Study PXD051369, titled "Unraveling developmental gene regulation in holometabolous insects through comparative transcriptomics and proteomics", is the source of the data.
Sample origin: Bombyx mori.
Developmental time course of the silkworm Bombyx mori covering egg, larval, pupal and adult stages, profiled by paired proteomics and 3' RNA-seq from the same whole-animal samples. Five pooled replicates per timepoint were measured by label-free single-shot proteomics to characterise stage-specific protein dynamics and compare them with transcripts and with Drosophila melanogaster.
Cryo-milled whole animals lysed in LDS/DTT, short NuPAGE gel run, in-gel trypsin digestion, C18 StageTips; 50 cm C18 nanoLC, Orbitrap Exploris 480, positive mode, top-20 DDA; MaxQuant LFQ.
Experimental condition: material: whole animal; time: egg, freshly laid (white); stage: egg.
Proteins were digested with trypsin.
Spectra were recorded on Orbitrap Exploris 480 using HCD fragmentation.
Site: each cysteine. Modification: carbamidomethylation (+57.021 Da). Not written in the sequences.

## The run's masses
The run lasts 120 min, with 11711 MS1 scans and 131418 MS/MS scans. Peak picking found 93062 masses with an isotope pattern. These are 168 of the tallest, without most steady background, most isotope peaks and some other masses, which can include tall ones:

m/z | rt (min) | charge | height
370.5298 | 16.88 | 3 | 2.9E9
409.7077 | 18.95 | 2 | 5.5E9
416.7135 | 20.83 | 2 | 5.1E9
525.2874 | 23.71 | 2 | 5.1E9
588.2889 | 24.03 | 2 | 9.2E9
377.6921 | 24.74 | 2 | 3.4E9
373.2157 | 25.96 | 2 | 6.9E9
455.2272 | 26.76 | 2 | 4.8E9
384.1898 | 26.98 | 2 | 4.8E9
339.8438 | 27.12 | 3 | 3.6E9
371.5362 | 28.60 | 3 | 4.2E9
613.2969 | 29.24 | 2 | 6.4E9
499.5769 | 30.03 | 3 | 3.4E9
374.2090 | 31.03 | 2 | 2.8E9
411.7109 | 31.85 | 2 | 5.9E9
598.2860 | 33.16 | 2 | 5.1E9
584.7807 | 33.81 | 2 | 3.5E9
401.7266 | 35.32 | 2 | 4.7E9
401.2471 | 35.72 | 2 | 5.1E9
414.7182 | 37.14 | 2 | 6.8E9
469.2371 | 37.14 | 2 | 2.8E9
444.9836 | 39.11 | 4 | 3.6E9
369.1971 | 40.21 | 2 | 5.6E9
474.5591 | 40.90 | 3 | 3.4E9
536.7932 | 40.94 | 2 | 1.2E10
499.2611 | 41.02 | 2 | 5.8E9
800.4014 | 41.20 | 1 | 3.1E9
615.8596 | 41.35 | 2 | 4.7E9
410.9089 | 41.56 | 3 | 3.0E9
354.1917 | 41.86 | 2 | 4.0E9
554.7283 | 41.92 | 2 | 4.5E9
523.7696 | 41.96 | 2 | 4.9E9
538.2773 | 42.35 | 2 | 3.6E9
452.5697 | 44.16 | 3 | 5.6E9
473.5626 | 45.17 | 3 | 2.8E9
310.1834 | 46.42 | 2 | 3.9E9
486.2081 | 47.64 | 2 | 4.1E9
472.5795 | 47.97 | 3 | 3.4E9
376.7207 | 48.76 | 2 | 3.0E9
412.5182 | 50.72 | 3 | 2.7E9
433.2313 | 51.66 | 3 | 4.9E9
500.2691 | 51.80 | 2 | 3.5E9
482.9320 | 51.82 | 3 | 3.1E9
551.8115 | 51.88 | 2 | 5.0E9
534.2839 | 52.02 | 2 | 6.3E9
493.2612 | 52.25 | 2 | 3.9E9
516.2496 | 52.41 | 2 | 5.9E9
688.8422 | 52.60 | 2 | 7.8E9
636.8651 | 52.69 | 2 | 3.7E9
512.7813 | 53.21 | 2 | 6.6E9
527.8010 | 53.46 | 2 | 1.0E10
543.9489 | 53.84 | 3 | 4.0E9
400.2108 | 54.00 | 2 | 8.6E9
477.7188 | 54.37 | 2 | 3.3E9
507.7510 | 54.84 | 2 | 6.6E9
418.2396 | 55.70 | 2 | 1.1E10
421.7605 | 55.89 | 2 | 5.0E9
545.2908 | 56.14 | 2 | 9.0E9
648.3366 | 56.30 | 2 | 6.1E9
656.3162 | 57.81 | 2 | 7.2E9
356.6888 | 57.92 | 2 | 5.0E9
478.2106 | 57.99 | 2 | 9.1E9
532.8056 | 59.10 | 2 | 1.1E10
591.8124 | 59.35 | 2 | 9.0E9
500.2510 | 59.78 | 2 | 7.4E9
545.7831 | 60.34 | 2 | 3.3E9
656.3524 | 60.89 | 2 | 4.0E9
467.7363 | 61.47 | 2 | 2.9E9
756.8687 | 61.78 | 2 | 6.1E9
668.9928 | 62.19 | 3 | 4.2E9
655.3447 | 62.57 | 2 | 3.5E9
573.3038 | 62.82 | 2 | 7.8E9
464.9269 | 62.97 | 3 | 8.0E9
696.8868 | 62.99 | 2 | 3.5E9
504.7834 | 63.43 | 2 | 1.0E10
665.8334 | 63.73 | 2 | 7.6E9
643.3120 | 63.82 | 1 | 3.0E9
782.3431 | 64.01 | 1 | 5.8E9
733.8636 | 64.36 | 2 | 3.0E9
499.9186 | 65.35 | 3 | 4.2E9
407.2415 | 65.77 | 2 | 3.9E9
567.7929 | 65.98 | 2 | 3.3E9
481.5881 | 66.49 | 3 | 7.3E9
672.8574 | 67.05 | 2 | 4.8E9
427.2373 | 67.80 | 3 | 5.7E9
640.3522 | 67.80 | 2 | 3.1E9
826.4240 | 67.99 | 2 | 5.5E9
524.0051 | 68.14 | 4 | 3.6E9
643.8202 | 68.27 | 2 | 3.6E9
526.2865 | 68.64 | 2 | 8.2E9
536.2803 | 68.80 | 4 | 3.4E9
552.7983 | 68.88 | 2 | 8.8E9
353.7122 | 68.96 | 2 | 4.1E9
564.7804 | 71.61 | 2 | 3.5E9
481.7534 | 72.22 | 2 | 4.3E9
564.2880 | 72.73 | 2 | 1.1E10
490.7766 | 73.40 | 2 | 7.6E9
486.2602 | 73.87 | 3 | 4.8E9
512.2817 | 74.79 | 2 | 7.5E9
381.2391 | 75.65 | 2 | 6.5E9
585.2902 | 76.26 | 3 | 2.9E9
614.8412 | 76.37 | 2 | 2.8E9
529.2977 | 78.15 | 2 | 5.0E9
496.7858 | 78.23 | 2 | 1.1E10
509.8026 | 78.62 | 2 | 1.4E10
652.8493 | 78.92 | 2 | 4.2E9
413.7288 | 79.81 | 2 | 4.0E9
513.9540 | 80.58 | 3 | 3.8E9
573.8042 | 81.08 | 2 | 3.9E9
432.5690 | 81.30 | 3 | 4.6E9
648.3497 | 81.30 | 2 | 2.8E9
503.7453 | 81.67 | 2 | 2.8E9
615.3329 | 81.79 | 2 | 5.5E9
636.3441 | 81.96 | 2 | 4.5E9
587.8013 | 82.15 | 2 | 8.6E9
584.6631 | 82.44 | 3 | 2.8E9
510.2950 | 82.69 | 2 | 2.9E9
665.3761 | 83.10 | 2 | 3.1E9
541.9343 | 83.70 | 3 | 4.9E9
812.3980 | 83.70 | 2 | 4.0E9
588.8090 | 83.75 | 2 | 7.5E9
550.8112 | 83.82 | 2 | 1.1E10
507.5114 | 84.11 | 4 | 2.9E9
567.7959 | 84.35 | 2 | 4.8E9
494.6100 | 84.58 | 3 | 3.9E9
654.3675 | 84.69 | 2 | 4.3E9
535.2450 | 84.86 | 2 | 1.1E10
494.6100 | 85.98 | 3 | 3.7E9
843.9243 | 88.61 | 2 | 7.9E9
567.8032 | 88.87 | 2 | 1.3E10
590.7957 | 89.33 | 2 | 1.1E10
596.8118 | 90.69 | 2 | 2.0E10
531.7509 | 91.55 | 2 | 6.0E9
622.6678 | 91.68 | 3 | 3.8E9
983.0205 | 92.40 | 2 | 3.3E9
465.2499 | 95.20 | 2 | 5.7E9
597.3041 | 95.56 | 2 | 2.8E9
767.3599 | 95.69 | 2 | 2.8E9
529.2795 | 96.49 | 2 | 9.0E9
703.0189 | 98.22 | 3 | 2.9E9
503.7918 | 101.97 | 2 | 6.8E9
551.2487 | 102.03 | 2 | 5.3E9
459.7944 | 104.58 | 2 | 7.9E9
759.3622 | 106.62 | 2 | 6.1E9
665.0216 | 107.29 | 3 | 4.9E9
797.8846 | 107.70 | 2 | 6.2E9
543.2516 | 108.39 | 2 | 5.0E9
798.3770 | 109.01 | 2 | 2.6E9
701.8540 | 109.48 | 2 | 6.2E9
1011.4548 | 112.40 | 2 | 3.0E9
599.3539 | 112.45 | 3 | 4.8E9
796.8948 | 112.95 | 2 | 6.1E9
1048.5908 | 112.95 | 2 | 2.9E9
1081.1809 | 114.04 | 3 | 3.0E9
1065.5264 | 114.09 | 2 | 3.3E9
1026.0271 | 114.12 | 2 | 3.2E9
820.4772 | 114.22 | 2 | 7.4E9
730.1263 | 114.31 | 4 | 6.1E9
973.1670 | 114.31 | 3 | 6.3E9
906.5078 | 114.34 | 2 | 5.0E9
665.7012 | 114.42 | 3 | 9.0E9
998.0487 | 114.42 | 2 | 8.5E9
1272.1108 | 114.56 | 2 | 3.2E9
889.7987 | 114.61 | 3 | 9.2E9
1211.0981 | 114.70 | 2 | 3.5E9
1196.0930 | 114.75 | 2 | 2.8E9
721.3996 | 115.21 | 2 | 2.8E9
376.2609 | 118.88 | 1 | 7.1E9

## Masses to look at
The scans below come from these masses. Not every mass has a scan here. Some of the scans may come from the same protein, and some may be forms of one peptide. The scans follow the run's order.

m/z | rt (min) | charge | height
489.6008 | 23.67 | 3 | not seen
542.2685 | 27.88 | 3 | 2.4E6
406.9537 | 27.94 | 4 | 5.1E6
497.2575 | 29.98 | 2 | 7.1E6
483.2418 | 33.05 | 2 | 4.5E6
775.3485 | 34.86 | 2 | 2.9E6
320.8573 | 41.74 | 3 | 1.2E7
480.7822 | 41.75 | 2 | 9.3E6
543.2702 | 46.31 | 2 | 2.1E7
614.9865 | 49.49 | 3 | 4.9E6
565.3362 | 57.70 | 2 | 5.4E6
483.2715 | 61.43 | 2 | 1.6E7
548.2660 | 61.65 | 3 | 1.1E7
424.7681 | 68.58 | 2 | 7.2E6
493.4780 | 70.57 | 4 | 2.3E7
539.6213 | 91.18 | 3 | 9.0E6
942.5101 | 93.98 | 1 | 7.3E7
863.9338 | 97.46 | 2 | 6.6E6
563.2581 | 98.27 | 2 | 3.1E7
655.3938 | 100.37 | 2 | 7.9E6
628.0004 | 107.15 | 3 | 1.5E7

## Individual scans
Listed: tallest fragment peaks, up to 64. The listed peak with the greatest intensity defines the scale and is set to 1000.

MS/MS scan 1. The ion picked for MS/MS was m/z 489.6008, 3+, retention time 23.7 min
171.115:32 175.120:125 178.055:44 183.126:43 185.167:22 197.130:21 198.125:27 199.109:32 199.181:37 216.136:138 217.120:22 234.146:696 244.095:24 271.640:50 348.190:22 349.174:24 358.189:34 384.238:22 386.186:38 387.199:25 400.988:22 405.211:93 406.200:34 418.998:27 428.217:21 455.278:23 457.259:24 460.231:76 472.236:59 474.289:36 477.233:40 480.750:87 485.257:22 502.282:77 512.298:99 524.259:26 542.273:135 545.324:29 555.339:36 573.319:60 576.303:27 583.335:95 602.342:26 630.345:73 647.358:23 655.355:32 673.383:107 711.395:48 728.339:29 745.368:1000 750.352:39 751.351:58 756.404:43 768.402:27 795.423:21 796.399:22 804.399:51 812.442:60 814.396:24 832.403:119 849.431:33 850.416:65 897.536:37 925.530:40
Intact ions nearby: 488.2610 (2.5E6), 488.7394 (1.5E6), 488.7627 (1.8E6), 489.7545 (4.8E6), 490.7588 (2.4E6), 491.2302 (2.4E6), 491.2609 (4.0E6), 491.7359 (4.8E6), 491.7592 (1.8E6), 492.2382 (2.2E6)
Interpretation: RNLAGAQTIHGGGSK (0.99)
Source protein: Choline/carnitine acyltransferase domain-containing protein (A0A8R2ASD8)
Peak annotations: 234.15 [y2] | 348.19 [y4] | 405.21 [y5] | 542.27 [y6] | 271.64 [y6(2+)] | 655.36 [y7] | 756.40 [y8] | 384.24 [b3] | 455.28 [b4] | 512.30 [b5] | 583.34 [b6] | 711.40 [b7] | 812.44 [b8] | 925.53 [b9] | 216.14 [y2-H2O] | 217.12 [y2-NH3] | 387.20 [y5-H2O] | 524.26 [y6-H2O] | 795.42 [b8-NH3] | 555.34 [a6] | 897.54 [a9]

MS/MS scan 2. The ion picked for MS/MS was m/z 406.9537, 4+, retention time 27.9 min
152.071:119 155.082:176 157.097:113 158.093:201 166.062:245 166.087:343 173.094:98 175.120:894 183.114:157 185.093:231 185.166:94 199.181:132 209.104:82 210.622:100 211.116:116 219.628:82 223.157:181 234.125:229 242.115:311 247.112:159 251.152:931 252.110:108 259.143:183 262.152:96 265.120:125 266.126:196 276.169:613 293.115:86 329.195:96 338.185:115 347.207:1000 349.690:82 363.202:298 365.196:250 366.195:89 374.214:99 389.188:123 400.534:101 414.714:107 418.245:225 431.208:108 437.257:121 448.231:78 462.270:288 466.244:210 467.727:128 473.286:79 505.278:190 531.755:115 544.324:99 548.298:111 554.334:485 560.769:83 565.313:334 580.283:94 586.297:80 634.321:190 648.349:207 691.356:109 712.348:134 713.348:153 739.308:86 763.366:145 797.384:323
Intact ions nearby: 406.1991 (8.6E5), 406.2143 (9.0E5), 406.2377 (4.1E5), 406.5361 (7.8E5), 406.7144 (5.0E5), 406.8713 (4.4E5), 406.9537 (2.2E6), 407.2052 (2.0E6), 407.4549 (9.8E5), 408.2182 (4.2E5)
Interpretation: LHNTPGAHYESAATR (0.99)
Source protein: Choline/carnitine acyltransferase domain-containing protein (A0A8R2ASD8)
Peak annotations: 175.12 [y1] | 276.17 [y2] | 347.21 [y3] | 418.25 [y4] | 505.28 [y5] | 634.32 [y6] | 797.38 [y7] | 467.73 [y8(2+)] | 531.76 [y10(2+)] | 580.28 [y11(2+)] | 251.15 [b2] | 365.20 [b3] | 466.24 [b4] | 691.36 [b7] | 414.71 [b8(2+)] | 560.77 [b10(2+)] | 158.09 [y1-NH3] | 259.14 [y2-NH3] | 329.20 [y3-H2O] | 448.23 [b4-H2O] | 223.16 [a2] | 155.08 [int. PG] | 173.09 [int. AT] | 209.10 [int. AH] | 252.11 [int. HN] | 265.12 [int. YE-CO] | 266.13 [int. GAH] | 293.12 [int. YE]

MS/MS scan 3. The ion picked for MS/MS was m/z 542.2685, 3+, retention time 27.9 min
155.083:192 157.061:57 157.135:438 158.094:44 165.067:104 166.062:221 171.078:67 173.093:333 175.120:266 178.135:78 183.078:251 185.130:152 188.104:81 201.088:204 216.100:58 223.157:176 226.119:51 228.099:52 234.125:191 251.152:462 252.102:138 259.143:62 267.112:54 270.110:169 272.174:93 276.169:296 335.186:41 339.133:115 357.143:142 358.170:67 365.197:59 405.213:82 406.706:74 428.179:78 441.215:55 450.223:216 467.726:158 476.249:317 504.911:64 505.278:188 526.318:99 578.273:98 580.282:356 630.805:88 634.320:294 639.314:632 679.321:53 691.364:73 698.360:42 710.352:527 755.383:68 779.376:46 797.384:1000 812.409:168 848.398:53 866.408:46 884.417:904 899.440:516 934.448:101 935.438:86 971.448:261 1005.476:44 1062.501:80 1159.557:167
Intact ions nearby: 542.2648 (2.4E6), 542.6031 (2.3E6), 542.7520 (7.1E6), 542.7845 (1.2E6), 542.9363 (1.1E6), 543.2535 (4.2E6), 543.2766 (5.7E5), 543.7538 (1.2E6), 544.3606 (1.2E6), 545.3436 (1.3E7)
The same neutral mass as scan 2, in a different charge state and at about the same time. Recurring here: scan 2's b3, y1, y2, y5, y6, y7, y8(2+) and y11(2+).
Interpretation: LHNTPGAHYESAATR (0.99)
Source protein: Choline/carnitine acyltransferase domain-containing protein (A0A8R2ASD8)
Peak annotations: 175.12 [y1] | 276.17 [y2] | 505.28 [y5] | 634.32 [y6] | 797.38 [y7] | 934.45 [y8] | 467.73 [y8(2+)] | 1005.48 [y9] | 1062.50 [y10] | 1159.56 [y11] | 580.28 [y11(2+)] | 630.81 [y12(2+)] | 251.15 [b2] | 365.20 [b3] | 158.09 [y1-NH3] | 259.14 [y2-NH3] | 779.38 [y7-H2O] | 679.32 [y13-NH3(2+)] | 223.16 [a2] | 226.12 [int. PGA]

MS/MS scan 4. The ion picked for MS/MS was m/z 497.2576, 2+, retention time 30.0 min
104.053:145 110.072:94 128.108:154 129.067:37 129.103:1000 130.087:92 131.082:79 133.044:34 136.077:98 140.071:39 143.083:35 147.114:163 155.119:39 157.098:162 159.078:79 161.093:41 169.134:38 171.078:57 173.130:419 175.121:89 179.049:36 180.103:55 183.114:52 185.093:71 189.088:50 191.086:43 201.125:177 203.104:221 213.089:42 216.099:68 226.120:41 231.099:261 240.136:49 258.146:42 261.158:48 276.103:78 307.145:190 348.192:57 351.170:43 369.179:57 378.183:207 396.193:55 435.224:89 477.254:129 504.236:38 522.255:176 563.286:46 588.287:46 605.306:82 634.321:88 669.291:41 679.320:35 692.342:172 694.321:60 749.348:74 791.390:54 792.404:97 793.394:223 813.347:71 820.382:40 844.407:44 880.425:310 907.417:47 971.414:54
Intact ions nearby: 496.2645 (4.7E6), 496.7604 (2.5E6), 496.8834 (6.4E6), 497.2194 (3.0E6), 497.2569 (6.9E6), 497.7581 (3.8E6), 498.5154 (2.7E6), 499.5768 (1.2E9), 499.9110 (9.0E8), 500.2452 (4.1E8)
Interpretation: ISTSQVACK (0.99)
Source protein: Choline/carnitine acyltransferase domain-containing protein (A0A8R2ASD8)
Peak annotations: 147.11 [y1] | 307.15 [y2] | 378.18 [y3] | 477.25 [y4] | 605.31 [y5] | 692.34 [y6] | 793.39 [y7] | 880.43 [y8] | 201.13 [b2] | 129.10 [y1-H2O] | 130.09 [y1-NH3] | 588.29 [y5-NH3] | 183.11 [b2-H2O] | 173.13 [a2] | 133.04 [imm C(cam)]

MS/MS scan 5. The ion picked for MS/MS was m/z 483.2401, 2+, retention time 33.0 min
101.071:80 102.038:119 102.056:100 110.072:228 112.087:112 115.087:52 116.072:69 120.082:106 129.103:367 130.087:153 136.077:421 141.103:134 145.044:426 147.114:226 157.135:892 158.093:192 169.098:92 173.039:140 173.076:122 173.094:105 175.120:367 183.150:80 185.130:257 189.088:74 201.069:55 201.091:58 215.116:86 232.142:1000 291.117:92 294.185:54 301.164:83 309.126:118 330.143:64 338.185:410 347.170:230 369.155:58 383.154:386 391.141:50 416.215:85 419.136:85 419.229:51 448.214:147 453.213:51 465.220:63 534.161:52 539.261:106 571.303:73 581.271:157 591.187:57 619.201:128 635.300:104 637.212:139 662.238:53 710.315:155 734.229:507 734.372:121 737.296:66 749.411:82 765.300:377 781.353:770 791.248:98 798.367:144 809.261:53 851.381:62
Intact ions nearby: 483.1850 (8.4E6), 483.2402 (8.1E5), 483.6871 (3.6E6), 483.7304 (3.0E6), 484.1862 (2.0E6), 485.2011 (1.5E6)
Interpretation: AIAEQDYR (0.99)
Source protein: RNA-binding protein Luc7-like 2 (A0A8R2AI08)
Peak annotations: 175.12 [y1] | 338.19 [y2] | 453.21 [y3] | 581.27 [y4] | 710.32 [y5] | 781.35 [y6] | 185.13 [b2] | 158.09 [y1-NH3] | 157.14 [a2] | 101.07 [imm Q] | 102.06 [imm E] | 112.09 [imm R-NH3] | 136.08 [imm Y]

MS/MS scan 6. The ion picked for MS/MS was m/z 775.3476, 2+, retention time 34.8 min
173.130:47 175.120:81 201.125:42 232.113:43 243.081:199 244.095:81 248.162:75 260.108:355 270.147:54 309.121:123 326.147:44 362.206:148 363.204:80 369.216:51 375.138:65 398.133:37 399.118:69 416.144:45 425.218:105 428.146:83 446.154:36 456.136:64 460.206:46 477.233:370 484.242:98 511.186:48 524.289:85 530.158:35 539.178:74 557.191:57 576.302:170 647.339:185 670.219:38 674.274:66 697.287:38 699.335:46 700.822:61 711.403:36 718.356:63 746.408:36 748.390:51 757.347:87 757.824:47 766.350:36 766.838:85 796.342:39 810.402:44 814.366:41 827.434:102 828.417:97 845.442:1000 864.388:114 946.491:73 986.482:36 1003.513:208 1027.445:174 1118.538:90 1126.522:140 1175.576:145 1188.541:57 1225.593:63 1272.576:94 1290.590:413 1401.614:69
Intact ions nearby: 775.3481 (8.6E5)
Interpretation: unknown

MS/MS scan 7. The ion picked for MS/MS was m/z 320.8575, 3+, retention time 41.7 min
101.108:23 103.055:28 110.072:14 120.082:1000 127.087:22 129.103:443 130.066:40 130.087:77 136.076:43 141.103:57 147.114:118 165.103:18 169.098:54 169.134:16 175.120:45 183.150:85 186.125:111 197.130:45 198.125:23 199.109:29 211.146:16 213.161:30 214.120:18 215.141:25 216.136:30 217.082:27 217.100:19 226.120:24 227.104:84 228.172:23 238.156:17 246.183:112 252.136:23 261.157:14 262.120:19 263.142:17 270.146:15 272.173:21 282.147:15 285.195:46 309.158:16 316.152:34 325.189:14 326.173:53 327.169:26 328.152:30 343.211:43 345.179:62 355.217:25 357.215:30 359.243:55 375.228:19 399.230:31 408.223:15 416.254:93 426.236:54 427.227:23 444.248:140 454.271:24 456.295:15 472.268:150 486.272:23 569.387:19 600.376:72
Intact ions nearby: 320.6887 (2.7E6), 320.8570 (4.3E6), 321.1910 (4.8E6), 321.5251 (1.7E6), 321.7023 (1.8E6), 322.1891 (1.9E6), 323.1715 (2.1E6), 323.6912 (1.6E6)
Interpretation: FNVKPEVK (0.99)
Source protein: Choline/carnitine acyltransferase domain-containing protein (A0A8R2ASD8)
Peak annotations: 147.11 [y1] | 246.18 [y2] | 375.23 [y3] | 600.38 [y5] | 262.12 [b2] | 129.10 [y1-H2O] | 130.09 [y1-NH3] | 228.17 [y2-H2O] | 357.22 [y3-H2O] | 454.27 [y4-H2O] | 186.13 [int. NV-CO] | 199.11 [int. PE-CO] | 214.12 [int. NV] | 227.10 [int. PE] | 326.17 [int. PEV] | 101.11 [imm K] | 120.08 [imm F]

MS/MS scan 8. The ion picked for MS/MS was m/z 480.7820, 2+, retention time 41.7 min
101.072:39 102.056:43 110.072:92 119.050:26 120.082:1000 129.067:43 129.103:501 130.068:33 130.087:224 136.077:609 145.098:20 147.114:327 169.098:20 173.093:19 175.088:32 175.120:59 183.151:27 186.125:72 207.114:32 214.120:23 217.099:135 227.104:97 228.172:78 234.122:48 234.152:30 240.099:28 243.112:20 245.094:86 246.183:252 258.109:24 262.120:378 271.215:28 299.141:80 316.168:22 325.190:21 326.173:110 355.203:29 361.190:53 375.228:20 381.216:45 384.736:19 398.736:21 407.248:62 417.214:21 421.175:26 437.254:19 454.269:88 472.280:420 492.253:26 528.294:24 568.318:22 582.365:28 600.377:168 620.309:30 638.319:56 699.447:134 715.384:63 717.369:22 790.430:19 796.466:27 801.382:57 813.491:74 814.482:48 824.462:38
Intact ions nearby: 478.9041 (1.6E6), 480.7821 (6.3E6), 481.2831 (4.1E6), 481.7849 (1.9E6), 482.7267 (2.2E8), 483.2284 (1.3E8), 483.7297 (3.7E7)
Same neutral mass as scan 7, in a different charge state and at about the same time. The peaks in common include that scan's b2, y1, y2, y3 and y5.
Interpretation: FNVKPEVK (0.99)
Source protein: Choline/carnitine acyltransferase domain-containing protein (A0A8R2ASD8)
Peak annotations: 147.11 [y1] | 246.18 [y2] | 375.23 [y3] | 472.28 [y4] | 600.38 [y5] | 699.45 [y6] | 813.49 [y7] | 407.25 [y7(2+)] | 262.12 [b2] | 361.19 [b3] | 715.38 [b6] | 129.10 [y1-H2O] | 130.09 [y1-NH3] | 228.17 [y2-H2O] | 454.27 [y4-H2O] | 582.37 [y5-H2O] | 796.47 [y7-NH3] | 398.74 [y7-NH3(2+)] | 245.09 [b2-NH3] | 186.13 [int. NV-CO] | 214.12 [int. NV] | 227.10 [int. PE] | 326.17 [int. PEV] | 355.20 [int. KPE] | 102.06 [imm E] | 120.08 [imm F]

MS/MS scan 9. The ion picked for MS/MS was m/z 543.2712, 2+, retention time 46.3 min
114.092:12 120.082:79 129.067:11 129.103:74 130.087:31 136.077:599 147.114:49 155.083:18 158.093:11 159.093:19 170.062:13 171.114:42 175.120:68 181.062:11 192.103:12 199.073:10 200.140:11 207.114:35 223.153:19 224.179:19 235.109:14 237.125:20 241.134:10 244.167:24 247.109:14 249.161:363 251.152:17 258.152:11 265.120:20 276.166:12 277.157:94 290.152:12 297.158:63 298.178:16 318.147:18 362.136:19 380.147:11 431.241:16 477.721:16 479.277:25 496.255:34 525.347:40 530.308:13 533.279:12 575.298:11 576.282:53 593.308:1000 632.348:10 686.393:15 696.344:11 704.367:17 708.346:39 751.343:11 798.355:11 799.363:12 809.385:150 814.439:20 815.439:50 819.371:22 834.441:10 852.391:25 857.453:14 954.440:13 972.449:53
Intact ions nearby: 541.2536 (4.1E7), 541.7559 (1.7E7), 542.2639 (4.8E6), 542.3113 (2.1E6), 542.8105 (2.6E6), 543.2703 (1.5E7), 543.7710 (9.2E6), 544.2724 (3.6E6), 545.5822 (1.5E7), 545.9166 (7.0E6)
Interpretation: LYTDPGYTR (0.99)
Source protein: Choline/carnitine acyltransferase domain-containing protein (A0A8R2ASD8)
Peak annotations: 175.12 [y1] | 276.17 [y2] | 496.26 [y4] | 593.31 [y5] | 297.16 [y5(2+)] | 809.39 [y7] | 972.45 [y8] | 277.16 [b2] | 158.09 [y1-NH3] | 575.30 [y5-H2O] | 576.28 [y5-NH3] | 954.44 [y8-H2O] | 477.72 [y8-H2O(2+)] | 249.16 [a2] | 155.08 [int. PG] | 237.13 [int. YT-CO] | 247.11 [int. YT-H2O] | 265.12 [int. YT] | 318.15 [int. PGY] | 362.14 [int. YTD-H2O] | 380.15 [int. YTD] | 136.08 [imm Y]

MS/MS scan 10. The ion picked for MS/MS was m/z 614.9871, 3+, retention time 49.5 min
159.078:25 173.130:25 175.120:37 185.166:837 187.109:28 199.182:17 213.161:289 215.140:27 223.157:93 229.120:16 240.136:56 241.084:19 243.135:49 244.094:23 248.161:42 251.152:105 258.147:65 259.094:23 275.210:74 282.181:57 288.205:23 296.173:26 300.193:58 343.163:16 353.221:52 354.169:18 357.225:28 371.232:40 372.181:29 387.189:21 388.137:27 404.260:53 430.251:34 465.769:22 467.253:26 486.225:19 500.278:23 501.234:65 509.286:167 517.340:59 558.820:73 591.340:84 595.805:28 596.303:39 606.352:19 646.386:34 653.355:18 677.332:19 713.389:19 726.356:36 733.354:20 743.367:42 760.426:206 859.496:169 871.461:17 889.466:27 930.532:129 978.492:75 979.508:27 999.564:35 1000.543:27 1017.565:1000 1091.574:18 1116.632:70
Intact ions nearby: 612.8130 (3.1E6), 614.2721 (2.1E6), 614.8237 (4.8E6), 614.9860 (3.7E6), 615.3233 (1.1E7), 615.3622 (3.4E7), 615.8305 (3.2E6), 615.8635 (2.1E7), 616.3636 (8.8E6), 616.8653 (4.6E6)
Interpretation: TVRPHLNDQEYEITK (0.90)
Source protein: Choline/carnitine acyltransferase domain-containing protein (A0A8R2ASD8)
Peak annotations: 248.16 [y2] | 653.36 [y5] | 871.46 [y14(2+)] | 357.23 [b3] | 591.34 [b5] | 296.17 [b5(2+)] | 467.25 [b8(2+)] | 595.81 [b10(2+)] | 677.33 [b11(2+)] | 733.35 [b12-NH3(2+)] | 173.13 [a2] | 596.30 [b10(2+) M+1]
Apparently also in the isolation window: LVSAVNEIEKK, 2+, precursor 615.36. Ions: 213.16 [b2] | 275.21 [y2] | 300.19 [b3] | 371.23 [b4] | 517.34 [y4] | 646.39 [y5] | 713.39 [b7] | 760.43 [y6] | 859.50 [y7] | 930.53 [y8] | 1017.57 [y9] | 1116.63 [y10]

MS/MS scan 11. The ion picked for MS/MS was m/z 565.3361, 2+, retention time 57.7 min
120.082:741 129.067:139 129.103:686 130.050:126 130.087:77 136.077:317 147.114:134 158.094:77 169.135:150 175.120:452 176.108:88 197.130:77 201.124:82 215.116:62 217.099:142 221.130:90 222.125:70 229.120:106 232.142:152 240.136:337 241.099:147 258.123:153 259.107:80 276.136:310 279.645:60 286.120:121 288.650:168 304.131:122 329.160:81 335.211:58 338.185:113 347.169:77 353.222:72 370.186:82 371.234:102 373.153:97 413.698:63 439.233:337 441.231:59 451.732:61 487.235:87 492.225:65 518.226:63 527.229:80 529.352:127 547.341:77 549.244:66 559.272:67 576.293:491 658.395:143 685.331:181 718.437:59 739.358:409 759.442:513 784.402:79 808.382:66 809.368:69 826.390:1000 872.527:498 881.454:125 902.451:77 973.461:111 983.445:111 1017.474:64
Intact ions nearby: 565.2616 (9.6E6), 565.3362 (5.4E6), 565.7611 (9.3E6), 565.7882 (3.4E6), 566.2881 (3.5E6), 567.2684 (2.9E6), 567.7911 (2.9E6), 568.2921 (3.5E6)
Interpretation: EKLTELQLR (0.99)
Source protein: Transmembrane emp24 protein transport domain containing 9 (733126, Q1HPQ2)
Peak annotations: 175.12 [y1] | 529.35 [y4] | 658.40 [y5] | 759.44 [y6] | 872.53 [y7] | 371.23 [b3] | 158.09 [y1-NH3] | 240.14 [b2-H2O] | 353.22 [b3-H2O]

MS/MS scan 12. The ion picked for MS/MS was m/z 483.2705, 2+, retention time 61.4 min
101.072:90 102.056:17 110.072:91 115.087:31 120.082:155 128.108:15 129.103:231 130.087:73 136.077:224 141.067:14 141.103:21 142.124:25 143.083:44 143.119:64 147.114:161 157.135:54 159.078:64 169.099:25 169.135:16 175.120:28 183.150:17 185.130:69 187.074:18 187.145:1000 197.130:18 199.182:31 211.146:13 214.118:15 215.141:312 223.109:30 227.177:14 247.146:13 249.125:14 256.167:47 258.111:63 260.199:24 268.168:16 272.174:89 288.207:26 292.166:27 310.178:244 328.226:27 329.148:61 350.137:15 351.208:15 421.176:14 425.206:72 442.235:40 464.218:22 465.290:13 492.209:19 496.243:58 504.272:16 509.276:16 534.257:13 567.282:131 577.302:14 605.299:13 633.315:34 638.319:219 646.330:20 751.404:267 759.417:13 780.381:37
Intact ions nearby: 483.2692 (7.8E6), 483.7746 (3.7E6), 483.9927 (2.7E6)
Interpretation: TLLAAADYK (0.99)
Source protein: Choline/carnitine acyltransferase domain-containing protein (A0A8R2ASD8)
Peak annotations: 147.11 [y1] | 310.18 [y2] | 425.21 [y3] | 496.24 [y4] | 567.28 [y5] | 638.32 [y6] | 751.40 [y7] | 215.14 [b2] | 328.23 [b3] | 129.10 [y1-H2O] | 130.09 [y1-NH3] | 292.17 [y2-H2O] | 197.13 [b2-H2O] | 187.15 [a2] | 115.09 [int. AA-CO] | 143.08 [int. AA] | 157.14 [int. LA-CO] | 159.08 [int. AD-CO] | 185.13 [int. LA] | 187.07 [int. AD] | 199.18 [int. LL-CO] | 214.12 [int. AAA] | 227.18 [int. LL] | 256.17 [int. LAA] | 258.11 [int. AAD] | 329.15 [int. AAAD] | 350.14 [int. ADY] | 421.18 [int. AADY] | 136.08 [imm Y]

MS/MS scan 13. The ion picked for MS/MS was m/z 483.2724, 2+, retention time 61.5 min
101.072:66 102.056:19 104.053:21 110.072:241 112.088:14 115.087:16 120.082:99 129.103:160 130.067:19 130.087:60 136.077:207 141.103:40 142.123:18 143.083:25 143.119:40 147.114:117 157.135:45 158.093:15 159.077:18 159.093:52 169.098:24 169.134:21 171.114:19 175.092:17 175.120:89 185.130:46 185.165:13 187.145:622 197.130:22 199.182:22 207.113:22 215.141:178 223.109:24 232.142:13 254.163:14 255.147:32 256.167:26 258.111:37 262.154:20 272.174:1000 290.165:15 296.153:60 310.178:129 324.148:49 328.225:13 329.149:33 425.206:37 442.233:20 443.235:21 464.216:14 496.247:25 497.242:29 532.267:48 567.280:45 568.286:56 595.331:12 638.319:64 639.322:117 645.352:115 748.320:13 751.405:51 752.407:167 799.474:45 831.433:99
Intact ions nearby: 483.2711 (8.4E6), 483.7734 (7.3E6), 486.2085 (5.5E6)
Same precursor as scan 12 and at about the same time. Shared peaks include that scan's b3, y1, y2, y3, y4, y5, y6 and y7.
Interpretation: TLLAAADYK (0.99)
Source protein: Choline/carnitine acyltransferase domain-containing protein (A0A8R2ASD8)
Peak annotations: 147.11 [y1] | 310.18 [y2] | 425.21 [y3] | 496.25 [y4] | 567.28 [y5] | 638.32 [y6] | 751.41 [y7] | 215.14 [b2] | 328.23 [b3] | 129.10 [y1-H2O] | 130.09 [y1-NH3] | 197.13 [b2-H2O] | 187.15 [a2] | 256.17 [int. LAA] | 258.11 [int. AAD] | 329.15 [int. AAAD] | 136.08 [imm Y]

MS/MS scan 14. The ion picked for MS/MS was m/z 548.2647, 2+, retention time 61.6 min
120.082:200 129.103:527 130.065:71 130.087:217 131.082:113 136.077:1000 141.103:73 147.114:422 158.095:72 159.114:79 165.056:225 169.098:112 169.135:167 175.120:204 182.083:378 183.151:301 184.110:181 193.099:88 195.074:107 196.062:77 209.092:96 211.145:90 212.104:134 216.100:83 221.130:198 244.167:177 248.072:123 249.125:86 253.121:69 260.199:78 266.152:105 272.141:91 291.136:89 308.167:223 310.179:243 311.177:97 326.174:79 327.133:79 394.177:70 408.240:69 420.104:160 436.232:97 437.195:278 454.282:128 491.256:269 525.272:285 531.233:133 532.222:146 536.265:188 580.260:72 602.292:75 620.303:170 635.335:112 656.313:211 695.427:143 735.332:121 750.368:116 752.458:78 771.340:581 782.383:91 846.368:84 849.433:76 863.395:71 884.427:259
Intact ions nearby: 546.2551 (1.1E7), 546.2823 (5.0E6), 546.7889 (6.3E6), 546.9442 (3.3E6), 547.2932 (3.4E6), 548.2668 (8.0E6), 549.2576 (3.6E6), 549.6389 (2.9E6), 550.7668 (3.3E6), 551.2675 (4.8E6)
Interpretation: NPLDMSQYK (0.99)
Source protein: Choline/carnitine acyltransferase domain-containing protein (A0A8R2ASD8)
Peak annotations: 147.11 [y1] | 310.18 [y2] | 525.27 [y4] | 656.31 [y5] | 771.34 [y6] | 884.43 [y7] | 212.10 [b2] | 129.10 [y1-H2O] | 130.09 [y1-NH3] | 308.17 [b3-NH3] | 184.11 [a2] | 326.17 [int. PLD] | 136.08 [imm Y]
Apparently also in the isolation window: SCVGIWSCK, 2+, precursor 548.75. Ions: 248.07 [b2] | 394.18 [y3] | 580.26 [y4] | 750.37 [y6] | 849.43 [y7]

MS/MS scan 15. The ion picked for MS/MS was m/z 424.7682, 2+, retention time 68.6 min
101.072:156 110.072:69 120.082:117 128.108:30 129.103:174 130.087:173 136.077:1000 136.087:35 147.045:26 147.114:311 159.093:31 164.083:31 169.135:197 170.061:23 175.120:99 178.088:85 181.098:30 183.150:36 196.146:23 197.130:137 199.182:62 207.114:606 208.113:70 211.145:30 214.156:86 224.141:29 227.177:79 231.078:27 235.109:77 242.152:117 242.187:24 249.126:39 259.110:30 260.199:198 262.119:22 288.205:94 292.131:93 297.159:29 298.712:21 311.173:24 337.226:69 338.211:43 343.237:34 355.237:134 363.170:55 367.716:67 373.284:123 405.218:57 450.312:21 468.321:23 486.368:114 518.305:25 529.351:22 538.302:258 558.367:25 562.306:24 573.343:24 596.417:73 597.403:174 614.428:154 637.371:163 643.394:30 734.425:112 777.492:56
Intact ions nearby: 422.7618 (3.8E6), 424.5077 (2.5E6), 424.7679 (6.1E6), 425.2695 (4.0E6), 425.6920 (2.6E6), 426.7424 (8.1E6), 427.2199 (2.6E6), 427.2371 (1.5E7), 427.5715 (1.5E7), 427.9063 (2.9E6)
Interpretation: AYQILIK (0.99)
Source protein: Choline/carnitine acyltransferase domain-containing protein (A0A8R2ASD8)
Peak annotations: 147.11 [y1] | 260.20 [y2] | 373.28 [y3] | 486.37 [y4] | 614.43 [y5] | 777.49 [y6] | 235.11 [b2] | 363.17 [b3] | 129.10 [y1-H2O] | 130.09 [y1-NH3] | 242.19 [y2-H2O] | 597.40 [y5-NH3] | 207.11 [a2] | 199.18 [int. IL-CO] | 214.16 [int. QI-CO] | 227.18 [int. IL] | 242.15 [int. QI] | 292.13 [int. YQ] | 355.24 [int. QIL] | 405.22 [int. YQI] | 468.32 [int. QILI] | 518.31 [int. YQIL] | 101.07 [imm Q] | 136.08 [imm Y]

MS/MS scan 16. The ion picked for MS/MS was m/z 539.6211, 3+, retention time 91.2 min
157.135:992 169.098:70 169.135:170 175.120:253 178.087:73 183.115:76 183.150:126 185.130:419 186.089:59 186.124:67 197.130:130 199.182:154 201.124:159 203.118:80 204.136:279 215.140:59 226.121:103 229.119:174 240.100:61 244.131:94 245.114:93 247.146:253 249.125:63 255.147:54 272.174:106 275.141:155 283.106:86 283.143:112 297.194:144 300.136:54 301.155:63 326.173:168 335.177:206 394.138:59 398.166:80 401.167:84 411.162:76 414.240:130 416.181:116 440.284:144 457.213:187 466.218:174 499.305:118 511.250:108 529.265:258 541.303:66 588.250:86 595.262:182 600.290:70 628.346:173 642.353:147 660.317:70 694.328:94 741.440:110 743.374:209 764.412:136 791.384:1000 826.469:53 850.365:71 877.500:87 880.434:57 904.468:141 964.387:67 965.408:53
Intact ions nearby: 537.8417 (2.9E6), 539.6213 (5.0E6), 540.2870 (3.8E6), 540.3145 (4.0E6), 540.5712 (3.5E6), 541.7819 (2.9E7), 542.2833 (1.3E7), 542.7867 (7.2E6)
Interpretation: ALIDGDKIPVEMMGK (0.99)
Source protein: Choline/carnitine acyltransferase domain-containing protein (A0A8R2ASD8)
Peak annotations: 204.14 [y2] | 335.18 [y3] | 466.22 [y4] | 595.26 [y5] | 694.33 [y6] | 791.38 [y7] | 904.47 [y8] | 185.13 [b2] | 826.47 [b8] | 186.12 [y2-H2O] | 157.14 [a2] | 301.16 [int. GDK] | 326.17 [int. PVE] | 401.17 [int. IDGD] | 414.24 [int. GDKI] | 416.18 [int. DGDK] | 457.21 [int. PVEM]

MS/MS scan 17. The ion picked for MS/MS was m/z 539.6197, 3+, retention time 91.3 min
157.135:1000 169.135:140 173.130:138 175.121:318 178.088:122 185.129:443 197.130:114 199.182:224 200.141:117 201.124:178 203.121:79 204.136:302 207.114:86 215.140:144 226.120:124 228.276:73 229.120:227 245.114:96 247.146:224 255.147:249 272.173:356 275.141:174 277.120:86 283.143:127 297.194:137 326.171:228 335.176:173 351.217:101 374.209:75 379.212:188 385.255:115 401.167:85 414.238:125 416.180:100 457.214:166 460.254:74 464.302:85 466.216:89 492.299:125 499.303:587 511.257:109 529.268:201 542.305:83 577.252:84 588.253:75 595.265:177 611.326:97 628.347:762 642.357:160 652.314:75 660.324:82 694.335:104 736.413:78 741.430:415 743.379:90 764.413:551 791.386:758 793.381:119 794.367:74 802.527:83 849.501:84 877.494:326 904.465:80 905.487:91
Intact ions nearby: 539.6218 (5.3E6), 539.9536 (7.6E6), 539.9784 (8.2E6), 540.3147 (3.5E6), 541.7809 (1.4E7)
Same precursor as scan 16 and at about the same time. Shared peaks include that scan's b2, y2, y3, y4, y5, y6, y7 and y8.
Interpretation: ALIDGDKIPVEMMGK (0.99)
Source protein: Choline/carnitine acyltransferase domain-containing protein (A0A8R2ASD8)
Peak annotations: 204.14 [y2] | 335.18 [y3] | 466.22 [y4] | 595.27 [y5] | 694.34 [y6] | 791.39 [y7] | 904.47 [y8] | 660.32 [y12(2+)] | 185.13 [b2] | 577.25 [y5-H2O] | 764.41 [y14-H2O(2+)] | 157.14 [a2] | 326.17 [int. PVE] | 401.17 [int. IDGD] | 414.24 [int. GDKI] | 416.18 [int. DGDK] | 457.21 [int. PVEM] | 588.25 [int. PVEMM]

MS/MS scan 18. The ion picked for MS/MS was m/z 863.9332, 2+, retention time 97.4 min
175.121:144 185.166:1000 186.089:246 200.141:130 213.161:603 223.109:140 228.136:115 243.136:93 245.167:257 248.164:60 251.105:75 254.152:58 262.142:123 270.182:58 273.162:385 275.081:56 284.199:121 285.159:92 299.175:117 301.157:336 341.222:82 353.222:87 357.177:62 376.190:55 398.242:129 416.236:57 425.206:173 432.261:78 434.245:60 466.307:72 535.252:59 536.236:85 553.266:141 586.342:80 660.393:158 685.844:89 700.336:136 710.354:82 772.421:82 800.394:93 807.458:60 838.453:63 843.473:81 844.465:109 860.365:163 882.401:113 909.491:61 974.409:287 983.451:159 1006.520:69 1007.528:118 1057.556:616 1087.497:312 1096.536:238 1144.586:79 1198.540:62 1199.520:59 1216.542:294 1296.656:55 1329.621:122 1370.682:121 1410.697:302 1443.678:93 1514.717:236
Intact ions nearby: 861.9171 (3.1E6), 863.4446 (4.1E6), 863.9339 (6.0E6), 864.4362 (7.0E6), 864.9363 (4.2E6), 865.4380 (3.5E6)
Interpretation: LVANLELNCFQYDK (0.99)
Source protein: Choline/carnitine acyltransferase domain-containing protein (A0A8R2ASD8)
Peak annotations: 262.14 [y2] | 425.21 [y3] | 553.27 [y4] | 700.34 [y5] | 860.37 [y6] | 974.41 [y7] | 1087.50 [y8] | 1216.54 [y9] | 1329.62 [y10] | 1443.68 [y11] | 1514.72 [y12] | 213.16 [b2] | 284.20 [b3] | 398.24 [b4] | 535.25 [y4-H2O] | 536.24 [y4-NH3] | 1198.54 [y9-H2O] | 1199.52 [y9-NH3] | 185.17 [a2] | 186.09 [int. AN] | 200.14 [int. NL-CO] | 228.14 [int. NL] | 243.14 [int. LE] | 275.08 [int. NC] | 285.16 [int. VAN] | 299.18 [int. ANL] | 357.18 [int. NLE]

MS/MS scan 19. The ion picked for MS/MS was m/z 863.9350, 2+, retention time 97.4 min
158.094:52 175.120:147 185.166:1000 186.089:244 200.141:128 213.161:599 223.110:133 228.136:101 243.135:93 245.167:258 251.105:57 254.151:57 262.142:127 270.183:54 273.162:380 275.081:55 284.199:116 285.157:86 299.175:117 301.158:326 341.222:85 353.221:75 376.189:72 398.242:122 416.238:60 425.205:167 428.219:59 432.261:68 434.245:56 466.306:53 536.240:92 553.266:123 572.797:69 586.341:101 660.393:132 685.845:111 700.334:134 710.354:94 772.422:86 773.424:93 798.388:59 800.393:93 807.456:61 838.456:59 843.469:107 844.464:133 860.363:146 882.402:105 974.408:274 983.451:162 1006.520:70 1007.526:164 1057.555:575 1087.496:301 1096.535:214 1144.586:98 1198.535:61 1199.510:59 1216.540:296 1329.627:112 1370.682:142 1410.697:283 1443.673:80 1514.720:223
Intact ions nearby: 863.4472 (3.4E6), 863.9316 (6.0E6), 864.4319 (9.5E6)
Same precursor as scan 18 and at about the same time. Shared peaks include that scan's y5, y6, y7, y8, y9, y10, y11 and y12.
Interpretation: LVANLELNCFQYDK (0.99)
Source protein: Choline/carnitine acyltransferase domain-containing protein (A0A8R2ASD8)
Peak annotations: 262.14 [y2] | 425.21 [y3] | 553.27 [y4] | 700.33 [y5] | 860.36 [y6] | 974.41 [y7] | 1087.50 [y8] | 1216.54 [y9] | 1329.63 [y10] | 1443.67 [y11] | 1514.72 [y12] | 213.16 [b2] | 284.20 [b3] | 398.24 [b4] | 536.24 [y4-NH3] | 1198.54 [y9-H2O] | 1199.51 [y9-NH3] | 798.39 [y13-H2O(2+)] | 185.17 [a2] | 158.09 [int. AN-CO] | 186.09 [int. AN] | 200.14 [int. NL-CO] | 228.14 [int. NL] | 243.14 [int. LE] | 275.08 [int. NC] | 285.16 [int. VAN] | 299.18 [int. ANL] | 428.22 [int. ANLE]

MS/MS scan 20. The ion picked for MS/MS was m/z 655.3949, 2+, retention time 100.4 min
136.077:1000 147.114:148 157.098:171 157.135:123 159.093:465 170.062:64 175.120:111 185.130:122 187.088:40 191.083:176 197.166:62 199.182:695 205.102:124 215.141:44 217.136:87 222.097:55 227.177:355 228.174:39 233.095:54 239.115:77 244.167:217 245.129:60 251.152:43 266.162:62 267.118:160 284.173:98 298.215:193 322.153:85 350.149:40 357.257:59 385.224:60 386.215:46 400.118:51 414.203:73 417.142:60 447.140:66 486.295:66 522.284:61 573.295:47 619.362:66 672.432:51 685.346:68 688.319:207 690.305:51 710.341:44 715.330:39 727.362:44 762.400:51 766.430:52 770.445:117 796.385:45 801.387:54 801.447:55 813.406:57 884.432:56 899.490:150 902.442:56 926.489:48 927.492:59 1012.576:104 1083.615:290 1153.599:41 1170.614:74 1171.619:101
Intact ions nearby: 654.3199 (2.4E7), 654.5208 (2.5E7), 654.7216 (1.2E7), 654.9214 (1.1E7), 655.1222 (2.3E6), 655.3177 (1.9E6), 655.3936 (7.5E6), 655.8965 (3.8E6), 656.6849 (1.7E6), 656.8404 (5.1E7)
Interpretation: LIALENGIELPK (0.99)
Source protein: Choline/carnitine acyltransferase domain-containing protein (A0A8R2ASD8)
Peak annotations: 147.11 [y1] | 244.17 [y2] | 486.30 [y4] | 770.45 [y7] | 899.49 [y8] | 1012.58 [y9] | 1083.62 [y10] | 227.18 [b2] | 298.22 [b3] | 199.18 [a2] | 414.20 [int. LENG]

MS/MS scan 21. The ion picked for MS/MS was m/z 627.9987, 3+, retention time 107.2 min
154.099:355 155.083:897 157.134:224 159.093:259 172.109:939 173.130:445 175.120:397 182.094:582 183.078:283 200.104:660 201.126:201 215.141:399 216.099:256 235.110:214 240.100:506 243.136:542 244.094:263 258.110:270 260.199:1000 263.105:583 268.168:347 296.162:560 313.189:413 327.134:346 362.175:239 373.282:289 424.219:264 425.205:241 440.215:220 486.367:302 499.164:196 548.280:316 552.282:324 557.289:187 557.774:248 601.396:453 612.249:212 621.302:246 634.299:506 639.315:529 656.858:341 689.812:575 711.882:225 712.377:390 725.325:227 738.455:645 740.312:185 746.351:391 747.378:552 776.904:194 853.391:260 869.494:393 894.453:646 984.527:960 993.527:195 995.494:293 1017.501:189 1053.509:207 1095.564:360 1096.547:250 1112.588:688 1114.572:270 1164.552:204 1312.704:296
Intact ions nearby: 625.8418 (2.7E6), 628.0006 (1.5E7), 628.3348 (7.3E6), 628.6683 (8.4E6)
Interpretation: QALEQSLQDMHDLLLK (0.99)
Source protein: Choline/carnitine acyltransferase domain-containing protein (A0A8R2ASD8)
Peak annotations: 260.20 [y2] | 373.28 [y3] | 486.37 [y4] | 601.40 [y5] | 738.46 [y6] | 869.49 [y7] | 984.53 [y8] | 1112.59 [y9] | 1312.70 [y11] | 656.86 [y11(2+)] | 200.10 [b2] | 313.19 [b3] | 1095.56 [y9-NH3] | 548.28 [y9-NH3(2+)] | 711.88 [y12-H2O(2+)] | 712.38 [y12-NH3(2+)] | 776.90 [y13-NH3(2+)] | 182.09 [b2-H2O] | 183.08 [b2-NH3] | 296.16 [b3-NH3] | 424.22 [b4-H2O] | 425.21 [b4-NH3] | 552.28 [b5-H2O] | 639.32 [b6-H2O] | 995.49 [b9-H2O] | 689.81 [b12-H2O(2+)] | 746.35 [b13-H2O(2+)] | 172.11 [a2] | 173.13 [int. SL-CO] | 201.13 [int. SL] | 215.14 [int. LE-CO] | 216.10 [int. QS] | 240.10 [int. EQ-H2O] | 243.14 [int. LE] | 244.09 [int. QD] | 258.11 [int. EQ] | 499.16 [int. DMHD]
Apparently also in the isolation window: FDVFINMVDR, 2+, precursor 628.31. Ions: 175.12 [y1] | 263.11 [b2] | 362.18 [b3] | 634.30 [y5] | 894.45 [y7] | 993.53 [y8]

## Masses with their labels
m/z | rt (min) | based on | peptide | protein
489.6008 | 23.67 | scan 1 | RNLAGAQTIHGGGSK | Choline/carnitine acyltransferase domain-containing protein (A0A8R2ASD8)
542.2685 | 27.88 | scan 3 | LHNTPGAHYESAATR | Choline/carnitine acyltransferase domain-containing protein (A0A8R2ASD8)
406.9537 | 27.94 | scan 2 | LHNTPGAHYESAATR | Choline/carnitine acyltransferase domain-containing protein (A0A8R2ASD8)
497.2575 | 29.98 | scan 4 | ISTSQVACK | Choline/carnitine acyltransferase domain-containing protein (A0A8R2ASD8)
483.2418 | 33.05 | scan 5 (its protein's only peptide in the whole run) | AIAEQDYR | RNA-binding protein Luc7-like 2 (A0A8R2AI08) (rests on one peptide)
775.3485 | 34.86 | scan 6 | unknown | -
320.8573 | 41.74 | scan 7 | FNVKPEVK | Choline/carnitine acyltransferase domain-containing protein (A0A8R2ASD8)
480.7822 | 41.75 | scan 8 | FNVKPEVK | Choline/carnitine acyltransferase domain-containing protein (A0A8R2ASD8)
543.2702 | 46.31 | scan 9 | LYTDPGYTR | Choline/carnitine acyltransferase domain-containing protein (A0A8R2ASD8)
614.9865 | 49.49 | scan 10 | TVRPHLNDQEYEITK | Choline/carnitine acyltransferase domain-containing protein (A0A8R2ASD8)
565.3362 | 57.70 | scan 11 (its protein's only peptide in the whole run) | EKLTELQLR | Transmembrane emp24 protein transport domain containing 9 (Q1HPQ2) (rests on one peptide)
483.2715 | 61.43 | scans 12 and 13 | TLLAAADYK | Choline/carnitine acyltransferase domain-containing protein (A0A8R2ASD8)
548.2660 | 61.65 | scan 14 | NPLDMSQYK | Choline/carnitine acyltransferase domain-containing protein (A0A8R2ASD8)
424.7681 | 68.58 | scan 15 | AYQILIK | Choline/carnitine acyltransferase domain-containing protein (A0A8R2ASD8)
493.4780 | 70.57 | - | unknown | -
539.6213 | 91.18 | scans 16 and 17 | ALIDGDKIPVEMMGK | Choline/carnitine acyltransferase domain-containing protein (A0A8R2ASD8)
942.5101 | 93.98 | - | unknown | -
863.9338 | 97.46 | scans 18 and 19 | LVANLELNCFQYDK | Choline/carnitine acyltransferase domain-containing protein (A0A8R2ASD8)
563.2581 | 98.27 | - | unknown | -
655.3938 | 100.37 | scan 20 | LIALENGIELPK | Choline/carnitine acyltransferase domain-containing protein (A0A8R2ASD8)
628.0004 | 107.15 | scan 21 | QALEQSLQDMHDLLLK | Choline/carnitine acyltransferase domain-containing protein (A0A8R2ASD8)

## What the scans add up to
- Scans 1, 2, 3, 4, 7, 8, 9, 10, 12, 13, 14, 15, 16, 17, 18, 19, 20 and 21: 13 peptides of Choline/carnitine acyltransferase domain-containing protein (A0A8R2ASD8). These scans cover residues 140-154, 229-261, 344-350, 386-400, 468-475, 488-501, 529-543, 610-630, 636-644 and 690-705 of its 711 residues.